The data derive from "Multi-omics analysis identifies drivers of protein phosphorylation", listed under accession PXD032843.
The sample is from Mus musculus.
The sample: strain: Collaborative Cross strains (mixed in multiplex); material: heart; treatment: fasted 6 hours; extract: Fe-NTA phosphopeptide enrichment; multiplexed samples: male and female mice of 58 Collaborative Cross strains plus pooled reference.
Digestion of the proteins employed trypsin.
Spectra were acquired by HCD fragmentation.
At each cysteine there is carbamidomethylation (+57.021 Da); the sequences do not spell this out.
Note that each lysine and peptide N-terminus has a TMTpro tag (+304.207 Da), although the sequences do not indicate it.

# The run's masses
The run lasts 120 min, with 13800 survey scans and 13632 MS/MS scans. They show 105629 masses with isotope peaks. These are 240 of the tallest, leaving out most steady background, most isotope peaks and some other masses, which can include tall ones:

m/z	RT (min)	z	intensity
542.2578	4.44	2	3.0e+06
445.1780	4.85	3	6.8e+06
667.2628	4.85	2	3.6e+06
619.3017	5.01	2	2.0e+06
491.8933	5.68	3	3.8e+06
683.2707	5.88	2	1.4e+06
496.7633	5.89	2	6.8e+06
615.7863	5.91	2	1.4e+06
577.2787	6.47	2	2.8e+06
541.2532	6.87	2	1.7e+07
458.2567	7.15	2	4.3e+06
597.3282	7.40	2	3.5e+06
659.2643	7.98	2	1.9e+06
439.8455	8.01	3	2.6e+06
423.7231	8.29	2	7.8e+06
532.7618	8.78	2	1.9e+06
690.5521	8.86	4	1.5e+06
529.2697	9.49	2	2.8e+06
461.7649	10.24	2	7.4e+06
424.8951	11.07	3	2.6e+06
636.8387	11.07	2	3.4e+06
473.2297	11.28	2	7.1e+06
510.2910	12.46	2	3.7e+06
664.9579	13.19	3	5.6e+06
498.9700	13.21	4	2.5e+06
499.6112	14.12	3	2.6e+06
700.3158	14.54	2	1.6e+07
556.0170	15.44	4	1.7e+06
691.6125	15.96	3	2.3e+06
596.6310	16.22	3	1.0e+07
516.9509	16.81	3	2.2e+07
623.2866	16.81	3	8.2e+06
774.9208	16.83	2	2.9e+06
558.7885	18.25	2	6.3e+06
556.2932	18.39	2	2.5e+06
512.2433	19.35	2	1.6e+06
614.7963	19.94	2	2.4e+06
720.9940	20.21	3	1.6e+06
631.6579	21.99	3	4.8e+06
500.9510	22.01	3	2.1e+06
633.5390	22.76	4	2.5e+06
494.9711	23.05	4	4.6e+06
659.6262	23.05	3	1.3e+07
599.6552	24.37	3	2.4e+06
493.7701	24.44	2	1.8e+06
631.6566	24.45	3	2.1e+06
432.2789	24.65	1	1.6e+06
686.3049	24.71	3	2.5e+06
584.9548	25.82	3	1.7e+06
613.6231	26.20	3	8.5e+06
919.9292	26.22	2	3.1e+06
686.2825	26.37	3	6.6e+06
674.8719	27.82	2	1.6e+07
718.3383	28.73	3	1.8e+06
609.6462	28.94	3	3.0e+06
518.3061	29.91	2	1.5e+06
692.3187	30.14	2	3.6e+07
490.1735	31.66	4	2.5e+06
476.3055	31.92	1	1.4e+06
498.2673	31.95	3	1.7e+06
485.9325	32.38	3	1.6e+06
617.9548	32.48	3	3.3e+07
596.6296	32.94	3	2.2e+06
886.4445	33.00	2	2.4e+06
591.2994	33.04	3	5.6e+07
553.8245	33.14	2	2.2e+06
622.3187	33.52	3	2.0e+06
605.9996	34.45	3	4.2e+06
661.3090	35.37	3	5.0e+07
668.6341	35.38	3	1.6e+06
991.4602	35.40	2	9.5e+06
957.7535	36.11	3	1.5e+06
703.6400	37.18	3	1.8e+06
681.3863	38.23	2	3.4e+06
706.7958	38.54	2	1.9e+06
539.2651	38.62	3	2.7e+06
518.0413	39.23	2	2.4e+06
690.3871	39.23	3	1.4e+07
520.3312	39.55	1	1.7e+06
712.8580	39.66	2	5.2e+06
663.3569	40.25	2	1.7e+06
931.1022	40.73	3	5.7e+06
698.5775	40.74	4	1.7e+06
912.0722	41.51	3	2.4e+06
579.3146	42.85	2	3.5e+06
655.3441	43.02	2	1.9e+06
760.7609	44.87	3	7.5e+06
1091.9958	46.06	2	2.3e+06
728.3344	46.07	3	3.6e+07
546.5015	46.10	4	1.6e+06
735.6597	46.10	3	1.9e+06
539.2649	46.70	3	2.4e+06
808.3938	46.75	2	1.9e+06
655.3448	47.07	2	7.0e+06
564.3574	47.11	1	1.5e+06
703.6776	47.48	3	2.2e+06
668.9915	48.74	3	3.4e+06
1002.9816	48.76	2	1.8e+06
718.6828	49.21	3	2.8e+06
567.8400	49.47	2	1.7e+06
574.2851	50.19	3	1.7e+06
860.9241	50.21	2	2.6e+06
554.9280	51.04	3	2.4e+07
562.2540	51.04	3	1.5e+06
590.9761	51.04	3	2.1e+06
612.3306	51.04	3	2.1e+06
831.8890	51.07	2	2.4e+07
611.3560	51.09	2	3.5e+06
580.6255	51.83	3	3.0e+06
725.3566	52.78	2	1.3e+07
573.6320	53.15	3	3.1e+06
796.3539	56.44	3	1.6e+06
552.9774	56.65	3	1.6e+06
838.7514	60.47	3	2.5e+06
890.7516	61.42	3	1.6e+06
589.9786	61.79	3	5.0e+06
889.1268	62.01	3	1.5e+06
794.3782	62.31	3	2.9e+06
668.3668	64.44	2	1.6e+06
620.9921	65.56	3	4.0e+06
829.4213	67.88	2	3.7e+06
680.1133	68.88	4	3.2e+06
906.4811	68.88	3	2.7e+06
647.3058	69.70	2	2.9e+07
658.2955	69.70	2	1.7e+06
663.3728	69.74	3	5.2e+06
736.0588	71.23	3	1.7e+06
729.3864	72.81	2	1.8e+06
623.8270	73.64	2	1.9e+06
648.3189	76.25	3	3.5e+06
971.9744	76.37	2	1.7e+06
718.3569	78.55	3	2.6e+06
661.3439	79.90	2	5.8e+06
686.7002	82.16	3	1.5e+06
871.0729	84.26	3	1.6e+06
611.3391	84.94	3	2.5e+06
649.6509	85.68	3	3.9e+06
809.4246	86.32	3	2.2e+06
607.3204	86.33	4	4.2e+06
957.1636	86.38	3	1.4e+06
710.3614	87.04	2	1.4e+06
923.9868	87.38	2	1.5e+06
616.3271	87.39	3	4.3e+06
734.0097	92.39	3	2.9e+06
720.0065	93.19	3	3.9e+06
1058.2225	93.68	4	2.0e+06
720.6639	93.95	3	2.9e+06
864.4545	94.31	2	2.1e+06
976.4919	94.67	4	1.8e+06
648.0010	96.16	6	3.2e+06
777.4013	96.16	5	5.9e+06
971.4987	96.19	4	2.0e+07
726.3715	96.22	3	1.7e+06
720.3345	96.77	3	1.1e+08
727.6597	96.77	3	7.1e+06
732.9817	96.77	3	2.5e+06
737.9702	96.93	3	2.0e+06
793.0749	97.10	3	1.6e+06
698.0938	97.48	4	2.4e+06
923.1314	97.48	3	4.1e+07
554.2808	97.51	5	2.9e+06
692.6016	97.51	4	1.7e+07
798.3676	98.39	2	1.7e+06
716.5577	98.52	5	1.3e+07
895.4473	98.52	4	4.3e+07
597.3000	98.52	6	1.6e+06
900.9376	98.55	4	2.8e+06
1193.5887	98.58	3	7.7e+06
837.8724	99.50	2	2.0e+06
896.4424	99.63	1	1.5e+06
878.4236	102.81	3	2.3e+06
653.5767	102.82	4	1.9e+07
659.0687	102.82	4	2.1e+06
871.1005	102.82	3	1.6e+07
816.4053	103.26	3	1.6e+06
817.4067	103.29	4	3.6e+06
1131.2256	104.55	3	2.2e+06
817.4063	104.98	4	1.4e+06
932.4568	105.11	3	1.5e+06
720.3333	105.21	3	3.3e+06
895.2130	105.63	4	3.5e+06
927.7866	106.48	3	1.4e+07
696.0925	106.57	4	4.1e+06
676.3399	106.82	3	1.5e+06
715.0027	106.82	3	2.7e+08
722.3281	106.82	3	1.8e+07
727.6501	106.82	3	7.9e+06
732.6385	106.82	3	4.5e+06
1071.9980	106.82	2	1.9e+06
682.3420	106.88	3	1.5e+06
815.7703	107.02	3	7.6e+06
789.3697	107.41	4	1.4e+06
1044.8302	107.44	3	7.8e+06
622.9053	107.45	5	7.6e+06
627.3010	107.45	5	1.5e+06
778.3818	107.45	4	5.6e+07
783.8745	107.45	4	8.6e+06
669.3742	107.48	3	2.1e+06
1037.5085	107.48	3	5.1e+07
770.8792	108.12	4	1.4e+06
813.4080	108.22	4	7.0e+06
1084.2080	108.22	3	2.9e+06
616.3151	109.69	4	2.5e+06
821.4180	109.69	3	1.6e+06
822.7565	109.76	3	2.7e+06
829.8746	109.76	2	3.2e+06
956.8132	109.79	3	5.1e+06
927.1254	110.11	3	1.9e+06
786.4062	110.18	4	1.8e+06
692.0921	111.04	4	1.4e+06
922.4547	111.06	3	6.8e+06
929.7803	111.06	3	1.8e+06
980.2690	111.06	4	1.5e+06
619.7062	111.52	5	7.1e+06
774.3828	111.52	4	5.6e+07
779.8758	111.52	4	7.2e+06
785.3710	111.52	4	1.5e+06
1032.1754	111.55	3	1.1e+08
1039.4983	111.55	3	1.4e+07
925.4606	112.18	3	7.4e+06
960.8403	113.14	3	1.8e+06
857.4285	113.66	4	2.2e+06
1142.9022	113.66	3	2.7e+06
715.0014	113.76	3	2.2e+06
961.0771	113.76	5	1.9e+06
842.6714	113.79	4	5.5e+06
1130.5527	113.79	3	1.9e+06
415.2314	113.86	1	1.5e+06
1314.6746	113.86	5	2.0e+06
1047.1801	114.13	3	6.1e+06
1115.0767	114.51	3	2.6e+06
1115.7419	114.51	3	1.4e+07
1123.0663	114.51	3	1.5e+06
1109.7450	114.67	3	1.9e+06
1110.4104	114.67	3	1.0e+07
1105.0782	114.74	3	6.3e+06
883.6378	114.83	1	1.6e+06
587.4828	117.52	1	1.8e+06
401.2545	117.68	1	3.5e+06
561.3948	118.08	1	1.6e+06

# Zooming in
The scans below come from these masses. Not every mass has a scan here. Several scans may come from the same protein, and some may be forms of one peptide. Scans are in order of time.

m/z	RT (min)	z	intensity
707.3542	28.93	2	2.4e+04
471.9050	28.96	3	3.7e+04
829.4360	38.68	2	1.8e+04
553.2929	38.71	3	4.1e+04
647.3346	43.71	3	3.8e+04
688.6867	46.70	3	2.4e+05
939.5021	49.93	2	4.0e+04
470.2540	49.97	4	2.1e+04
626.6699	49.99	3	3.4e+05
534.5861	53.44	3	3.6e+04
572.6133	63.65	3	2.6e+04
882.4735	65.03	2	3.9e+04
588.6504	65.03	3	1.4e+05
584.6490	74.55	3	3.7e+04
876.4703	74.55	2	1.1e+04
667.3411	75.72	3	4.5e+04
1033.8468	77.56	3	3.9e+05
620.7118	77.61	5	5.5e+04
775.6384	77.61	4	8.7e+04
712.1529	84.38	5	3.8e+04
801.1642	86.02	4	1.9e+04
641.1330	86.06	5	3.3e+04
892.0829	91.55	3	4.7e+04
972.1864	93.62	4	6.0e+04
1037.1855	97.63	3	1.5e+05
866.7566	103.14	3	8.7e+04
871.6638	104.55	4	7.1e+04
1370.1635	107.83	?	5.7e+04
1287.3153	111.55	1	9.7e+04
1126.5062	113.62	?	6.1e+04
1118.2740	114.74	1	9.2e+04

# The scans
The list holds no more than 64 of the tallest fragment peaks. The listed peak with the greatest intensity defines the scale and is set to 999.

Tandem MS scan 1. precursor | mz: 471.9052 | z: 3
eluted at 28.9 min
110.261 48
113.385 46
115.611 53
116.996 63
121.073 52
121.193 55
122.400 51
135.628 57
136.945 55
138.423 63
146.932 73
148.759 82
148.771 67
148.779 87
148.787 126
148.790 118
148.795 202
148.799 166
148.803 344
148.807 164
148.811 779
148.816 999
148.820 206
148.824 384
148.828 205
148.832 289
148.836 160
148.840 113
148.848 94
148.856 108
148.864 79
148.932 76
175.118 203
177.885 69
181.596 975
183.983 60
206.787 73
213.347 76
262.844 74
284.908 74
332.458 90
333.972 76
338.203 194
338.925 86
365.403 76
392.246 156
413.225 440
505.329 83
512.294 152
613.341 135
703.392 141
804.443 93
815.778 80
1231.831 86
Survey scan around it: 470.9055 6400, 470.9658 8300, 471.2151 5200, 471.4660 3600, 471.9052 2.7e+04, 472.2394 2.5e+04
Best candidate: SLS[+79.9663]ETVTHR
Confidence in the match: 0.98
Lower-ranked matches: -
Source protein: Ral GTPase activating protein, alpha subunit 1 (Ralgapa1, A0A2I3BRX9)
Annotation: 175.118 -> y1; 413.225 -> y3; 512.294 -> y4; 613.341 -> y5; 392.246 -> b1; 505.329 -> b2; 703.392 -> b4-H3PO4; 804.443 -> b5-H3PO4

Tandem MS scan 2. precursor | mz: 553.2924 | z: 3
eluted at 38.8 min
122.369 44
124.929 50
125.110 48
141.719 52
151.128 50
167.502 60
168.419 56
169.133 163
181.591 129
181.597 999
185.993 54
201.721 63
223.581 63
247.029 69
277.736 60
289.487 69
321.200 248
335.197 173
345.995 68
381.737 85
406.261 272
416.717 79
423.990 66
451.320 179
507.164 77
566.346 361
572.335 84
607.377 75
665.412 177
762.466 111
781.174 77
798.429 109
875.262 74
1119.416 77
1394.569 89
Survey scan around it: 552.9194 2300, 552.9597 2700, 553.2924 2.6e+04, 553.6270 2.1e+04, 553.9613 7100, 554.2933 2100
Best candidate: TPS[+79.9663]PEPVDK
Confidence in the match: 0.99
Lower-ranked matches: -
Source protein: Nischarin (Nisch, Q80TM9)
Annotation: 451.320 -> y1; 566.346 -> y2; 665.412 -> y3; 762.466 -> y4; 381.737 -> y4 2+; 406.261 -> b1; 572.335 -> b3-H3PO4; 798.429 -> b5-H3PO4

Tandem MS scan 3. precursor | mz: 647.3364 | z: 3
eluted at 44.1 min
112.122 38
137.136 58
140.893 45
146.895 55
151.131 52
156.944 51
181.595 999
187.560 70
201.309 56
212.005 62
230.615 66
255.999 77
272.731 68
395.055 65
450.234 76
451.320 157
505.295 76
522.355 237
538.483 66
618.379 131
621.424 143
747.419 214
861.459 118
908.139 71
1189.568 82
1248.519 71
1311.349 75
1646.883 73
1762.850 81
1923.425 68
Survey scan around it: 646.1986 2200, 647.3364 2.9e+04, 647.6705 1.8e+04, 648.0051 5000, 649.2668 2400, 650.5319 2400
Best candidate: EAIENS[+79.9663]YQVAK
Confidence in the match: 0.70
Lower-ranked matches: EAIENSY[+79.9663]QVAK, probability 0.30
Source protein: Carnitine O-palmitoyltransferase 1, muscle isoform (Cpt1b, Q924X2)
Annotation for the leading candidate: 451.320 -> y1; 522.355 -> y2; 621.424 -> y3; 505.295 -> b2; 618.379 -> b3; 747.419 -> b4; 861.459 -> b5

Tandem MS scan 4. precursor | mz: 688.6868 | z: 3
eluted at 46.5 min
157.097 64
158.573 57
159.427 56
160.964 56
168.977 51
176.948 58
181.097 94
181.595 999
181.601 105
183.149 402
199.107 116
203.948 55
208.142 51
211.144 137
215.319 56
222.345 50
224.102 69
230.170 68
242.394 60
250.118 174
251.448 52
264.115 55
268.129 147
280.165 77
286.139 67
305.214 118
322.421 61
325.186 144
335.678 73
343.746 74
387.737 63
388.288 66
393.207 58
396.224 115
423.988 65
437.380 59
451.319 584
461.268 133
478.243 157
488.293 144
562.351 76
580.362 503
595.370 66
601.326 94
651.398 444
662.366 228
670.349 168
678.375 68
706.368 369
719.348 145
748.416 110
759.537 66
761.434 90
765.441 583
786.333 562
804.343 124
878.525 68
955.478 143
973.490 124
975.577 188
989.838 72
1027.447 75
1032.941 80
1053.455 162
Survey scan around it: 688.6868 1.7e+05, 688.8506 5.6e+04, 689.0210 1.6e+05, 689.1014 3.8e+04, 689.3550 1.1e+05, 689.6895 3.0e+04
Best candidate: SS[+79.9663]TGSPTSPINAEK
Confidence in the match: 0.60
Lower-ranked matches: SST[+79.9663]GSPTSPINAEK, probability 0.15; S[+79.9663]STGSPTSPINAEK, probability 0.15; SSTGS[+79.9663]PTSPINAEK, probability 0.05
Source protein: Myosin light chain kinase, smooth muscle (Mylk, Q6PDN3)
Annotation for the leading candidate: 451.319 -> y1; 580.362 -> y2; 651.398 -> y3; 765.441 -> y4; 878.525 -> y5; 975.577 -> y6; 488.293 -> y6 2+; 804.343 -> b5; 562.351 -> y2-H2O; 748.416 -> y4-NH3; 461.268 -> b2-H3PO4; 706.368 -> b5-H3PO4; 786.333 -> b5-H2O; 181.097 -> int. PT-H2O; 183.149 -> int. PI-CO; 199.107 -> int. PT; 211.144 -> int. PI; 268.129 -> int. SPT-H2O; 286.139 -> int. SPT; 325.186 -> int. PIN; 396.224 -> int. PINA; 305.214 -> tag ion

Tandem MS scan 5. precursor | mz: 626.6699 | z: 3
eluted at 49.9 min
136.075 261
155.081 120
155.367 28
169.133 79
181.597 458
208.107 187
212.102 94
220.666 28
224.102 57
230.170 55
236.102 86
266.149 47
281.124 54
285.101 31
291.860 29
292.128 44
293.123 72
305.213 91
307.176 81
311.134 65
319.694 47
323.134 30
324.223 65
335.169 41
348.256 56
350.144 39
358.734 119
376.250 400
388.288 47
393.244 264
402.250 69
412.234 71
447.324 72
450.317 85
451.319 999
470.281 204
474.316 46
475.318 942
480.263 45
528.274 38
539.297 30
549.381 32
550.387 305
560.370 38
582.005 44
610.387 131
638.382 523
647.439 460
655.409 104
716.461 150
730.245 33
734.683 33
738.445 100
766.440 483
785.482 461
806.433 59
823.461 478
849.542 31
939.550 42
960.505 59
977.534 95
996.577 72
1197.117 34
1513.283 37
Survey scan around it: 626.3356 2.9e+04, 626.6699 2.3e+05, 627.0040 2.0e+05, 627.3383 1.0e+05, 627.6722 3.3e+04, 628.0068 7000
Best candidate: AVYQGPGSS[+79.9663]PVK
Confidence in the match: 0.99
Lower-ranked matches: -
Source protein: Catechol O-methyltransferase (Comt, O88587)
Annotation: 451.319 -> y1; 550.387 -> y2; 647.439 -> y3; 324.223 -> y3 2+; 528.274 -> y7 2+; 376.250 -> b1; 475.318 -> b2; 638.382 -> b3; 766.440 -> b4; 823.461 -> b5; 977.534 -> b7; 716.461 -> y4-H3PO4; 358.734 -> y4-H3PO4 2+; 402.250 -> y5-H3PO4 2+; 806.433 -> b5-NH3; 960.505 -> b7-NH3; 348.256 -> a1; 447.324 -> a2; 610.387 -> a3; 738.445 -> a4; 155.081 -> int. GP; 212.102 -> int. GPG; 292.128 -> int. YQ; 136.075 -> Y immonium; 305.213 -> tag ion

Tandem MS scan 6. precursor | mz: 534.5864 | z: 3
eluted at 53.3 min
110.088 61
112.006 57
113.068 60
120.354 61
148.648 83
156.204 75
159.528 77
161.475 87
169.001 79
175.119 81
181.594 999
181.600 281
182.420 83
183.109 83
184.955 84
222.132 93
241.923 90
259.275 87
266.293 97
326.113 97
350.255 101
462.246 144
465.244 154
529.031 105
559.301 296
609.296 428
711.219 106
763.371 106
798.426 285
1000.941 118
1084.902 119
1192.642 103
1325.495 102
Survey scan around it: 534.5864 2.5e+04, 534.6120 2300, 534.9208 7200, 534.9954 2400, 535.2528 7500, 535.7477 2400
Best candidate: CSGPGLS[+79.9663]PGMVR
Confidence in the match: 0.99
Lower-ranked matches: -
Source protein: Filamin-A (Flna, Q8BTM8)
Annotation: 175.119 -> y1; 462.246 -> y4; 559.301 -> y5; 465.244 -> b1; 609.296 -> b3; 763.371 -> b5; 798.426 -> y8-H3PO4

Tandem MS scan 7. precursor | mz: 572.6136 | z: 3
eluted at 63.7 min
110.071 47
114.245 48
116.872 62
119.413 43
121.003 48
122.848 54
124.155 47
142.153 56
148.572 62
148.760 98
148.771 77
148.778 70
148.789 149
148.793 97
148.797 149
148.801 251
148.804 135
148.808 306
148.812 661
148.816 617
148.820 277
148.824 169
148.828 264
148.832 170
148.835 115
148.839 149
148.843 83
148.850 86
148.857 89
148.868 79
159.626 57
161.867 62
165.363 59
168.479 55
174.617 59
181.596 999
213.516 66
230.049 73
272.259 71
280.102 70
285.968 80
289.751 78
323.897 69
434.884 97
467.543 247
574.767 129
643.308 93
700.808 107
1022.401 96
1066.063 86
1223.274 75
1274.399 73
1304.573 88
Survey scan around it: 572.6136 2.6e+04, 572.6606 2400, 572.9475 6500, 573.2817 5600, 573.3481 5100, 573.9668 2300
Best candidate: Y[+79.9663]RSIDEHDAII
Confidence in the match: 0.90
Lower-ranked matches: -
Source protein: Porimin (Tmem123, Q91Z22)
Annotation: 574.767 -> b6 2+; 643.308 -> b7 2+; 700.808 -> b8 2+; 110.071 -> H immonium

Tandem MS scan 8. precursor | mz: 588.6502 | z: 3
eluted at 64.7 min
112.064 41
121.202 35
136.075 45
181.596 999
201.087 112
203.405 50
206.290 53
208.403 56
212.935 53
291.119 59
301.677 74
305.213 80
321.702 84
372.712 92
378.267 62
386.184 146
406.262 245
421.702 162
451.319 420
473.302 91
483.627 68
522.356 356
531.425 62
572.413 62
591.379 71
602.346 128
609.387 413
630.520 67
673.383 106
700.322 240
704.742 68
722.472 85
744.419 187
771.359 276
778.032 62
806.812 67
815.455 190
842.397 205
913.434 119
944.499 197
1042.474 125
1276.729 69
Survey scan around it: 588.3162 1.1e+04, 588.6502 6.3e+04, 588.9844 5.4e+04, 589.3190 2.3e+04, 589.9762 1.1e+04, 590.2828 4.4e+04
Best candidate: S[+79.9663]VEAAAELSAK
Confidence in the match: 0.99
Lower-ranked matches: -
Source protein: Parathymosin (Ptms, Q9D0J8)
Annotation: 451.319 -> y1; 522.356 -> y2; 609.387 -> y3; 722.472 -> y4; 700.322 -> b3; 771.359 -> b4; 842.397 -> b5; 913.434 -> b6; 1042.474 -> b7; 591.379 -> y3-H2O; 473.302 -> b2-H3PO4; 602.346 -> b3-H3PO4; 673.383 -> b4-H3PO4; 744.419 -> b5-H3PO4; 815.455 -> b6-H3PO4; 944.499 -> b7-H3PO4; 201.087 -> int. EA; 305.213 -> tag ion

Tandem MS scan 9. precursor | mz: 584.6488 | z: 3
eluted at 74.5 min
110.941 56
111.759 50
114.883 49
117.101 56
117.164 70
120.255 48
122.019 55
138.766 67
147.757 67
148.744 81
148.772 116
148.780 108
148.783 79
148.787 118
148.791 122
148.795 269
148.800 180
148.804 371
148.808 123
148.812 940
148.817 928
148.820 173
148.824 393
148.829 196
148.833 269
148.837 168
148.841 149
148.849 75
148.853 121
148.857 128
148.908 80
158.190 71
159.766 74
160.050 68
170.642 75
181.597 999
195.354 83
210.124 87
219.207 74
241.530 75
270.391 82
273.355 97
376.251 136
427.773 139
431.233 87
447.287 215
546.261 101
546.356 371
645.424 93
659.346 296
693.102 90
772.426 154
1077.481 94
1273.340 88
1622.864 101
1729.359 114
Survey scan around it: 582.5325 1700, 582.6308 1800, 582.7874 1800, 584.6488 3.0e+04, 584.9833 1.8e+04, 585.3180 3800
Best candidate: AAVVAS[+79.9663]PLLDQQR
Confidence in the match: 0.99
Lower-ranked matches: -
Source protein: Zinc finger CCCH domain-containing protein 13 (Zc3h13, E9Q784)
Annotation: 431.233 -> y3; 546.261 -> y4; 659.346 -> y5; 772.426 -> y6; 376.251 -> b1; 447.287 -> b2; 546.356 -> b3; 645.424 -> b4

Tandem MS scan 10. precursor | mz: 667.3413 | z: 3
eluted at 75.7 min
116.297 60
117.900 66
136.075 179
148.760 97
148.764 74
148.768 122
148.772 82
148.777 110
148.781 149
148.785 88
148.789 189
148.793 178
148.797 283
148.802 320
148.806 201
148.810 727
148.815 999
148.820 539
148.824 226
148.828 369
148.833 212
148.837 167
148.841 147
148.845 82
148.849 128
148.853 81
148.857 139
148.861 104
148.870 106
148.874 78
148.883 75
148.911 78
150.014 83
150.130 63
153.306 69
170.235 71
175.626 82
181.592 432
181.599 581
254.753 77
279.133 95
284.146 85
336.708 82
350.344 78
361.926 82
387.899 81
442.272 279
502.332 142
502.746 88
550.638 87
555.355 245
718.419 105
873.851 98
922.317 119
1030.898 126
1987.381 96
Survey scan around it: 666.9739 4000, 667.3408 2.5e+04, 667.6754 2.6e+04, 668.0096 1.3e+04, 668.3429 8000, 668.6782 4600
Best candidate: HLYISS[+79.9663]SNPDLITR
Confidence in the match: 0.35
Lower-ranked matches: HLYIS[+79.9663]SSNPDLITR, probability 0.25; HLYISSS[+79.9663]NPDLITR, probability 0.25
Source protein: Tyrosine-protein phosphatase non-receptor type 21 (Ptpn21, Q62136)
Annotation for the leading candidate: 502.332 -> y4; 442.272 -> b1; 555.355 -> b2; 718.419 -> b3; 136.075 -> Y immonium

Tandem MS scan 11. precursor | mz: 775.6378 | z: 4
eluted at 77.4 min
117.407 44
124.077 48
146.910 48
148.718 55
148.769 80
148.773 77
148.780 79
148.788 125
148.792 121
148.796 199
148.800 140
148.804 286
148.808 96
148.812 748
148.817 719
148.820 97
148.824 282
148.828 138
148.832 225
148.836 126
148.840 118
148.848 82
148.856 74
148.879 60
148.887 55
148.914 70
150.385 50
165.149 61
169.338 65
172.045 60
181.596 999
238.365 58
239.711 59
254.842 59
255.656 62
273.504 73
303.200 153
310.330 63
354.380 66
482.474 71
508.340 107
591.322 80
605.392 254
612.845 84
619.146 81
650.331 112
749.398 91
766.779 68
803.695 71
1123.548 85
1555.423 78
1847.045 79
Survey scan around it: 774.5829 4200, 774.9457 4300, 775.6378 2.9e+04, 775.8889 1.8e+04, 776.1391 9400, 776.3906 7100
Best candidate: DETVGTTDLQQGIDPGAVS[+79.9663]PEPGK
Confidence in the match: 0.90
Lower-ranked matches: -
Source protein: Myosin light chain kinase 3 (Mylk3, Q3UIZ8)
Annotation: 508.340 -> y2; 605.392 -> y3; 303.200 -> y3 2+; 650.331 -> b3; 749.398 -> b4; 1123.548 -> b8; 612.845 -> y10-H3PO4 2+

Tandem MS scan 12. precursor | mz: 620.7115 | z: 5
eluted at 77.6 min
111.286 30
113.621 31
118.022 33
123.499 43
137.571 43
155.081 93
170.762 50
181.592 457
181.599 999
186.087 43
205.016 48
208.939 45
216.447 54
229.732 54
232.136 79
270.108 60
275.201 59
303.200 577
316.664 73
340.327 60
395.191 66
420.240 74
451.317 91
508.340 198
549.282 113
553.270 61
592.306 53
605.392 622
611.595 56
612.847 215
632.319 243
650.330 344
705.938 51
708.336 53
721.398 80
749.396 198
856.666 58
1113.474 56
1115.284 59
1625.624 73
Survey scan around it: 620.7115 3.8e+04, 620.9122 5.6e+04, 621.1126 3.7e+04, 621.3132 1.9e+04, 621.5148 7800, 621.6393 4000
The same neutral mass as scan 11, at another charge and at about the same time. Shared peaks include scan 11's b3, b4, y2, y3 and y3 2+.
Best candidate: DETVGTTDLQQGIDPGAVS[+79.9663]PEPGK
Confidence in the match: 0.75
Lower-ranked matches: DETVGT[+79.9663]TDLQQGIDPGAVSPEPGK, probability 0.10; DETVGTT[+79.9663]DLQQGIDPGAVSPEPGK, probability 0.05
Source protein: Myosin light chain kinase 3 (Mylk3, Q3UIZ8)
Annotation for the leading candidate: 451.317 -> y1; 508.340 -> y2; 605.392 -> y3; 303.200 -> y3 2+; 420.240 -> b1; 549.282 -> b2; 650.330 -> b3; 749.396 -> b4; 612.847 -> y10-H3PO4 2+; 632.319 -> b3-H2O; 721.398 -> a4; 155.081 -> int. PG; 186.087 -> int. QG; 270.108 -> int. DPG

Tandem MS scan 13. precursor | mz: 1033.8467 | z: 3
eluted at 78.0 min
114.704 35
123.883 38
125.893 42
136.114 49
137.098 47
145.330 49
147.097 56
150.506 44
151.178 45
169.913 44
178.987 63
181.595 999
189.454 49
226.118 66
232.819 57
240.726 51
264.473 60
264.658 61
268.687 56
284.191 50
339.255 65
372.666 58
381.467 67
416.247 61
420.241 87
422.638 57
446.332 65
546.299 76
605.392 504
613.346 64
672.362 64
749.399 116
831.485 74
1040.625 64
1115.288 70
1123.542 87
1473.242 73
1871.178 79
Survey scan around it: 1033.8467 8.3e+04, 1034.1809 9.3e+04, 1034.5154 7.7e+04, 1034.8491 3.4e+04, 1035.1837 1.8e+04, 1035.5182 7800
Same neutral mass as scan 11, at another charge. Recurring here: scan 11's b4, b8 and y3.
Best candidate: DETVGTTDLQQGIDPGAVS[+79.9663]PEPGK
Confidence in the match: 0.60
Lower-ranked matches: -
Source protein: Myosin light chain kinase 3 (Mylk3, Q3UIZ8), if the peptide is right
Annotation: 605.392 -> y3; 831.485 -> y5; 416.247 -> y5 2+; 420.241 -> b1; 749.399 -> b4; 1123.542 -> b8; 226.118 -> int. PGA

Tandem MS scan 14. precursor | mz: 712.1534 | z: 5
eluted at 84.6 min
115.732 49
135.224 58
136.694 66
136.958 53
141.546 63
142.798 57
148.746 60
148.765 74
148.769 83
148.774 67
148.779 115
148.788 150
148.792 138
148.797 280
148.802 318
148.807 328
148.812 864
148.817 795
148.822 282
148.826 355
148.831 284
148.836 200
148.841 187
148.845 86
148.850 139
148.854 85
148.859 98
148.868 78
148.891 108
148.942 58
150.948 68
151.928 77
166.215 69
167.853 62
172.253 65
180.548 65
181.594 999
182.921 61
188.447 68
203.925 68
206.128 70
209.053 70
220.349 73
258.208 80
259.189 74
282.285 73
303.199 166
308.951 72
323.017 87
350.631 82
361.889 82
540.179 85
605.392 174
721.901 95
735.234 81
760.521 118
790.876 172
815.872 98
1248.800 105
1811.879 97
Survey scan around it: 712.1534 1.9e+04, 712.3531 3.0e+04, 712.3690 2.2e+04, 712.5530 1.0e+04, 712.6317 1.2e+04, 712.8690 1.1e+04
Best candidate: DWRDETVGTTDLQQGIDPGAVS[+79.9663]PEPGK
Confidence in the match: 0.60
Lower-ranked matches: -
Source protein: Myosin light chain kinase 3 (Mylk3, Q3UIZ8), if the peptide is right
Annotation: 605.392 -> y3; 303.199 -> y3 2+; 790.876 -> b11 2+

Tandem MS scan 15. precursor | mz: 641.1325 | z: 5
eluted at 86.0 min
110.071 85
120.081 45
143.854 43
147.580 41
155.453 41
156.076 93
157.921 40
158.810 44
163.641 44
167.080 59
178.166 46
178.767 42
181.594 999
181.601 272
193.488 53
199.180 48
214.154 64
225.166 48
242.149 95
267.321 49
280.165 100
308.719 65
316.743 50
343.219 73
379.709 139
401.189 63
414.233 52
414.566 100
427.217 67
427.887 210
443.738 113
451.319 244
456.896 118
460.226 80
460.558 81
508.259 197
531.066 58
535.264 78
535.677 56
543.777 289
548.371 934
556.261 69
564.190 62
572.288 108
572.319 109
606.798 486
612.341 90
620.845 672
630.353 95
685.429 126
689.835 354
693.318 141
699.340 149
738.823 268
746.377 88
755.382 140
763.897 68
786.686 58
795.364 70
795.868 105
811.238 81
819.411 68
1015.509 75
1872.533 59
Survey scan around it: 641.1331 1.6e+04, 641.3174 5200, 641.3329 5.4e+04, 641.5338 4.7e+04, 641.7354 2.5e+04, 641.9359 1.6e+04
Best candidate: TSHQQEAGS[+79.9663]PSLQLLPSIEEHPK
Confidence in the match: 0.98
Lower-ranked matches: -
Source protein: Myosin-binding protein H-like (Mybphl, Q5FW53)
Annotation: 451.319 -> y1; 548.371 -> y2; 685.429 -> y3; 343.219 -> y3 2+; 572.319 -> y7 2+; 620.845 -> y8 2+; 414.233 -> y8 3+; 630.353 -> b3; 379.709 -> b4 2+; 443.738 -> b5 2+; 1015.509 -> b6; 508.259 -> b6 2+; 543.777 -> b7 2+; 572.288 -> b8 2+; 612.341 -> b3-H2O; 535.264 -> b7-NH3 2+; 606.798 -> b9-H3PO4 2+; 738.823 -> b11-H2O 2+; 755.382 -> b12-H3PO4 2+; 795.364 -> b12-H2O 2+; 819.411 -> b13-H3PO4 2+; 214.154 -> int. LQ-CO; 242.149 -> int. LQ; 427.217 -> int. PSIE; 556.261 -> int. PSIEE; 693.318 -> int. PSIEEH; 110.071 -> H immonium; 795.868 -> b12-H2O 2+ 13C

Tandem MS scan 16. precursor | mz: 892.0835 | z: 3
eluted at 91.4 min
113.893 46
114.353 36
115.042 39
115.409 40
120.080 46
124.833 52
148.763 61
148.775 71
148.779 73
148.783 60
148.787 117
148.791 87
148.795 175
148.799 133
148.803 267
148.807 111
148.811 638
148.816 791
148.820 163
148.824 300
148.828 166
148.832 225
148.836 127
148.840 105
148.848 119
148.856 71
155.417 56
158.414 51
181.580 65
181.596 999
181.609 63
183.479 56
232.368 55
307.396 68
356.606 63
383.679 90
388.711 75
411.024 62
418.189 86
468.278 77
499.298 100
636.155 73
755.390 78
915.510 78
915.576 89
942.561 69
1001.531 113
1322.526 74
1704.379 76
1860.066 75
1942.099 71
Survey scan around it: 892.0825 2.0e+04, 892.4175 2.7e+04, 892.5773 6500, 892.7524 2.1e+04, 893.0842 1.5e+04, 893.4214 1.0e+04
Best candidate: YS[+79.9663]SCSTIFLDDSTVSQPNLR
Confidence in the match: 0.20
Lower-ranked matches: YSSCS[+79.9663]TIFLDDSTVSQPNLR, probability 0.15; YSS[+79.9663]CSTIFLDDSTVSQPNLR, probability 0.15; YSSCST[+79.9663]IFLDDSTVSQPNLR, probability 0.05
Source protein: Cyclin-Y-like protein 1 (Ccnyl1, D3YUJ3), if the peptide is right
Annotation for the leading candidate: 499.298 -> y4; 1001.531 -> y9; 468.278 -> b1; 120.080 -> F immonium

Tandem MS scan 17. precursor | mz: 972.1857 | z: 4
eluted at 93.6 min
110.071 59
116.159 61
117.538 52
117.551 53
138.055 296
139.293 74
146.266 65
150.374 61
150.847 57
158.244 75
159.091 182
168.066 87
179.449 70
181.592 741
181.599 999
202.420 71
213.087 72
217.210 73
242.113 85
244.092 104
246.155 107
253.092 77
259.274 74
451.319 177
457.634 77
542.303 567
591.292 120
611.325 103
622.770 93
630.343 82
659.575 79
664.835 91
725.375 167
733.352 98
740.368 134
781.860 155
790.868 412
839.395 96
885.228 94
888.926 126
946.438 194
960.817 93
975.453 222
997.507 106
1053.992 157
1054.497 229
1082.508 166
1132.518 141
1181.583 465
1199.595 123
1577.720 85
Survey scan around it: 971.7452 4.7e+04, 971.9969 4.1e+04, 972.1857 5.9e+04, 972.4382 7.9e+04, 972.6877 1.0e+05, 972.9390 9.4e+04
Best candidate: SFADENNVFHDPVDGWQNETPSGSLES[+79.9663]PAQAR
Confidence in the match: 0.80
Lower-ranked matches: SFADENNVFHDPVDGWQNET[+79.9663]PSGSLESPAQAR, probability 0.10
Source protein: Ankyrin 3, epithelial (Ank3, S4R1S2)
Annotation for the leading candidate: 246.155 -> y2; 542.303 -> y5; 725.375 -> b4; 1082.508 -> b7; 1181.583 -> b8; 733.352 -> b10 2+; 790.868 -> b11 2+; 839.395 -> b12 2+; 888.926 -> b13 2+; 946.438 -> b14 2+; 611.325 -> y6-H3PO4; 740.368 -> y7-H3PO4; 997.507 -> y10-H3PO4; 591.292 -> y12-H3PO4 2+; 781.860 -> b11-H2O 2+; 242.113 -> int. PSG; 110.071 -> H immonium; 159.091 -> W immonium

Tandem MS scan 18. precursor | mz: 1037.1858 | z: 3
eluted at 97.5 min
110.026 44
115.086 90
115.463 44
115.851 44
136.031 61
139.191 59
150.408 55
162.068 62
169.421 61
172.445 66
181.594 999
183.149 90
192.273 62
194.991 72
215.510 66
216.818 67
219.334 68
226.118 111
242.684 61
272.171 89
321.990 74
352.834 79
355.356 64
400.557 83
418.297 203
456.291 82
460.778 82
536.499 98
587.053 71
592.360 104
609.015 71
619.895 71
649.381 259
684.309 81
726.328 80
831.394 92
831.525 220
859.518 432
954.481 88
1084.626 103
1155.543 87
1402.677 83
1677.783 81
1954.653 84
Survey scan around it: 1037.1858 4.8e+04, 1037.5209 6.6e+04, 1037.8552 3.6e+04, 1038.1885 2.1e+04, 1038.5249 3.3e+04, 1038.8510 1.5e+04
Best candidate: LSSGPLPQPLGPLT[+79.9663]PDSDTHSGDALPR
Confidence in the match: 0.90
Lower-ranked matches: -
Source protein: a variant or close relative of Myosin light chain kinase 3 (Mylk3, Q3UIZ8)
Annotation: 272.171 -> y2; 456.291 -> y4; 1155.543 -> y11; 684.309 -> y13 2+; 418.297 -> b1; 592.360 -> b3; 649.381 -> b4; 859.518 -> b6; 1084.626 -> b8; 831.525 -> a6

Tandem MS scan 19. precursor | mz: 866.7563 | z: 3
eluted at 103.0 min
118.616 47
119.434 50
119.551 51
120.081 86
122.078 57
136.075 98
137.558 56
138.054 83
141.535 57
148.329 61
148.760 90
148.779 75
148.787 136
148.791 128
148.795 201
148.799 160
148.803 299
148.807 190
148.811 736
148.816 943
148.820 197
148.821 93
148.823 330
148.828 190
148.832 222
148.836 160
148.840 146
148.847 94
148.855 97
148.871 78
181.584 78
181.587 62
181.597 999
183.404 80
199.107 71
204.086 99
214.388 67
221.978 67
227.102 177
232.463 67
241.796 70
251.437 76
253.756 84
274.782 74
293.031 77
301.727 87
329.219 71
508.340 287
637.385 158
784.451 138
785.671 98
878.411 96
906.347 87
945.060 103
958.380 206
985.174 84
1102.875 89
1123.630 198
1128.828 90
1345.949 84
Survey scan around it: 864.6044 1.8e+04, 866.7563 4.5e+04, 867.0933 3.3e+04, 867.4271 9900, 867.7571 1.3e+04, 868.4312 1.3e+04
Best candidate: TWCGS[+79.9663]PPYAAPELFEGK
Confidence in the match: 0.55
Lower-ranked matches: T[+79.9663]WCGSPPYAAPELFEGK, probability 0.30
Source protein: Serine/threonine-protein kinase SIK3 (Sik3, Q6P4S6)
Annotation for the leading candidate: 508.340 -> y2; 637.385 -> y3; 784.451 -> y4; 1123.630 -> y7; 878.411 -> b5-H3PO4; 958.380 -> b5-H2O; 120.081 -> F immonium; 136.075 -> Y immonium

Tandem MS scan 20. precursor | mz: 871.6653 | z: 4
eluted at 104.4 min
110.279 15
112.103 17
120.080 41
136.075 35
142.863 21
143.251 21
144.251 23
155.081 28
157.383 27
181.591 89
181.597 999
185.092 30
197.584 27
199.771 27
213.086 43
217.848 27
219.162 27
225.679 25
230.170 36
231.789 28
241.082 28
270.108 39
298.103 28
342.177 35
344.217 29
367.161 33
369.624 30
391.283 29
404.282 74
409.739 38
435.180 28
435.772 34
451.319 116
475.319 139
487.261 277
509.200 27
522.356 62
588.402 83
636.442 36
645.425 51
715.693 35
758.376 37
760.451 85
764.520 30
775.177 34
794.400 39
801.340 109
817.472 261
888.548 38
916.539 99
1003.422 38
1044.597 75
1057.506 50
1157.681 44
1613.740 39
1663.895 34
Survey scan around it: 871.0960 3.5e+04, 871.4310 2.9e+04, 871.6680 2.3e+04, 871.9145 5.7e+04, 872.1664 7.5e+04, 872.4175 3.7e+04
Best candidate: VALGDGVQLPPGDYSTT[+79.9663]PGGTLFSTT[+79.9663]PGGTR
Confidence in the match: 0.25
Lower-ranked matches: VALGDGVQLPPGDYS[+79.9663]TTPGGTLFSTT[+79.9663]PGGTR, probability 0.10; VALGDGVQLPPGDYSTT[+79.9663]PGGTLFS[+79.9663]TTPGGTR, probability 0.10; VALGDGVQLPPGDYST[+79.9663]TPGGTLFSTT[+79.9663]PGGTR, probability 0.05
Source protein: Eukaryotic translation initiation factor 4E-binding protein 1 (Eif4ebp1, Q60876), if the peptide is right
Annotation for the leading candidate: 487.261 -> y5; 1003.422 -> y9; 404.282 -> b1; 475.319 -> b2; 588.402 -> b3; 645.425 -> b4; 760.451 -> b5; 817.472 -> b6; 916.539 -> b7; 1044.597 -> b8; 1157.681 -> b9; 758.376 -> y8-H3PO4; 888.548 -> a7; 270.108 -> int. PGD; 367.161 -> int. PPGD; 120.080 -> F immonium; 136.075 -> Y immonium

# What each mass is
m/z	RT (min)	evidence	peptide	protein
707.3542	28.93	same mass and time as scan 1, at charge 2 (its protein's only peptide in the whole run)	SLS[+79.9663]ETVTHR	Ralgapa1 (rests on one peptide)
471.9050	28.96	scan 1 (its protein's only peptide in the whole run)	SLS[+79.9663]ETVTHR	Ralgapa1 (rests on one peptide)
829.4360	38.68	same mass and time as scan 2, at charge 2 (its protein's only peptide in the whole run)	TPS[+79.9663]PEPVDK	Nisch (rests on one peptide)
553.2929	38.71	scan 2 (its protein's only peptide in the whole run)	TPS[+79.9663]PEPVDK	Nisch (rests on one peptide)
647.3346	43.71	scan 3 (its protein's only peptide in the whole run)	EAIENS[+79.9663]YQVAK (site uncertain)	Cpt1b (rests on one peptide)
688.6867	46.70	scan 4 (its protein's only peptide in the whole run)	SS[+79.9663]TGSPTSPINAEK (site uncertain)	Mylk (rests on one peptide)
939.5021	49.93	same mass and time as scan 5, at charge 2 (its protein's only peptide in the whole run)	AVYQGPGSS[+79.9663]PVK	Comt (rests on one peptide)
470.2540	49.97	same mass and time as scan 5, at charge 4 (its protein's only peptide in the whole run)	AVYQGPGSS[+79.9663]PVK	Comt (rests on one peptide)
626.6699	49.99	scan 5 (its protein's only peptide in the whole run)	AVYQGPGSS[+79.9663]PVK	Comt (rests on one peptide)
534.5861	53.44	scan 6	CSGPGLS[+79.9663]PGMVR	Flna
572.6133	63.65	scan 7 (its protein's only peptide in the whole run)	Y[+79.9663]RSIDEHDAII	Tmem123 (rests on one peptide)
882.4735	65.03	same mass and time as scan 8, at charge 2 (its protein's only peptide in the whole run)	S[+79.9663]VEAAAELSAK	Ptms (rests on one peptide)
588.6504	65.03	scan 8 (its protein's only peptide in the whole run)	S[+79.9663]VEAAAELSAK	Ptms (rests on one peptide)
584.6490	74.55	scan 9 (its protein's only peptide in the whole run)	AAVVAS[+79.9663]PLLDQQR	Zc3h13 (rests on one peptide)
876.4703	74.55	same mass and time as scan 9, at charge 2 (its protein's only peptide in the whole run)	AAVVAS[+79.9663]PLLDQQR	Zc3h13 (rests on one peptide)
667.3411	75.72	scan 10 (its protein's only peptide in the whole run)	HLYISS[+79.9663]SNPDLITR (site uncertain)	Ptpn21 (rests on one peptide)
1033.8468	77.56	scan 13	DETVGTTDLQQGIDPGAVS[+79.9663]PEPGK (uncertain)	Mylk3, if the peptide is right
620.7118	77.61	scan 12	DETVGTTDLQQGIDPGAVS[+79.9663]PEPGK (site uncertain)	Mylk3
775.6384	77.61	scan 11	DETVGTTDLQQGIDPGAVS[+79.9663]PEPGK	Mylk3
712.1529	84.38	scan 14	DWRDETVGTTDLQQGIDPGAVS[+79.9663]PEPGK (uncertain)	Mylk3, if the peptide is right
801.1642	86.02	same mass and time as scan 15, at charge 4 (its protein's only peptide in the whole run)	TSHQQEAGS[+79.9663]PSLQLLPSIEEHPK	Mybphl (rests on one peptide)
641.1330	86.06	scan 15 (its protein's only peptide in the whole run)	TSHQQEAGS[+79.9663]PSLQLLPSIEEHPK	Mybphl (rests on one peptide)
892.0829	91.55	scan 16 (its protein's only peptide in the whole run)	YS[+79.9663]SCSTIFLDDSTVSQPNLR (only a guess)	Ccnyl1, if the peptide is right (rests on one peptide)
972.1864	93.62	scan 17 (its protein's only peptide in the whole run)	SFADENNVFHDPVDGWQNETPSGSLES[+79.9663]PAQAR (site uncertain)	Ank3 (rests on one peptide)
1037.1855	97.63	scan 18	LSSGPLPQPLGPLT[+79.9663]PDSDTHSGDALPR	a variant or close relative of Mylk3
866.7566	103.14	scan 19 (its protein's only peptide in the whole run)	TWCGS[+79.9663]PPYAAPELFEGK (site uncertain)	Sik3 (rests on one peptide)
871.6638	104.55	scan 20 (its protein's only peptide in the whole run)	VALGDGVQLPPGDYSTT[+79.9663]PGGTLFSTT[+79.9663]PGGTR (only a guess)	Eif4ebp1, if the peptide is right (rests on one peptide)
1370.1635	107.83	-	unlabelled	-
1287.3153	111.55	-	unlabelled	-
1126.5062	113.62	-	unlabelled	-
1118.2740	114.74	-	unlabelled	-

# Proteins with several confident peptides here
- Scans 11, 12 and 18: 2 peptides of Myosin light chain kinase 3 (Mylk3, Q3UIZ8) or of its close relatives. Scans 13 and 14 may belong here too.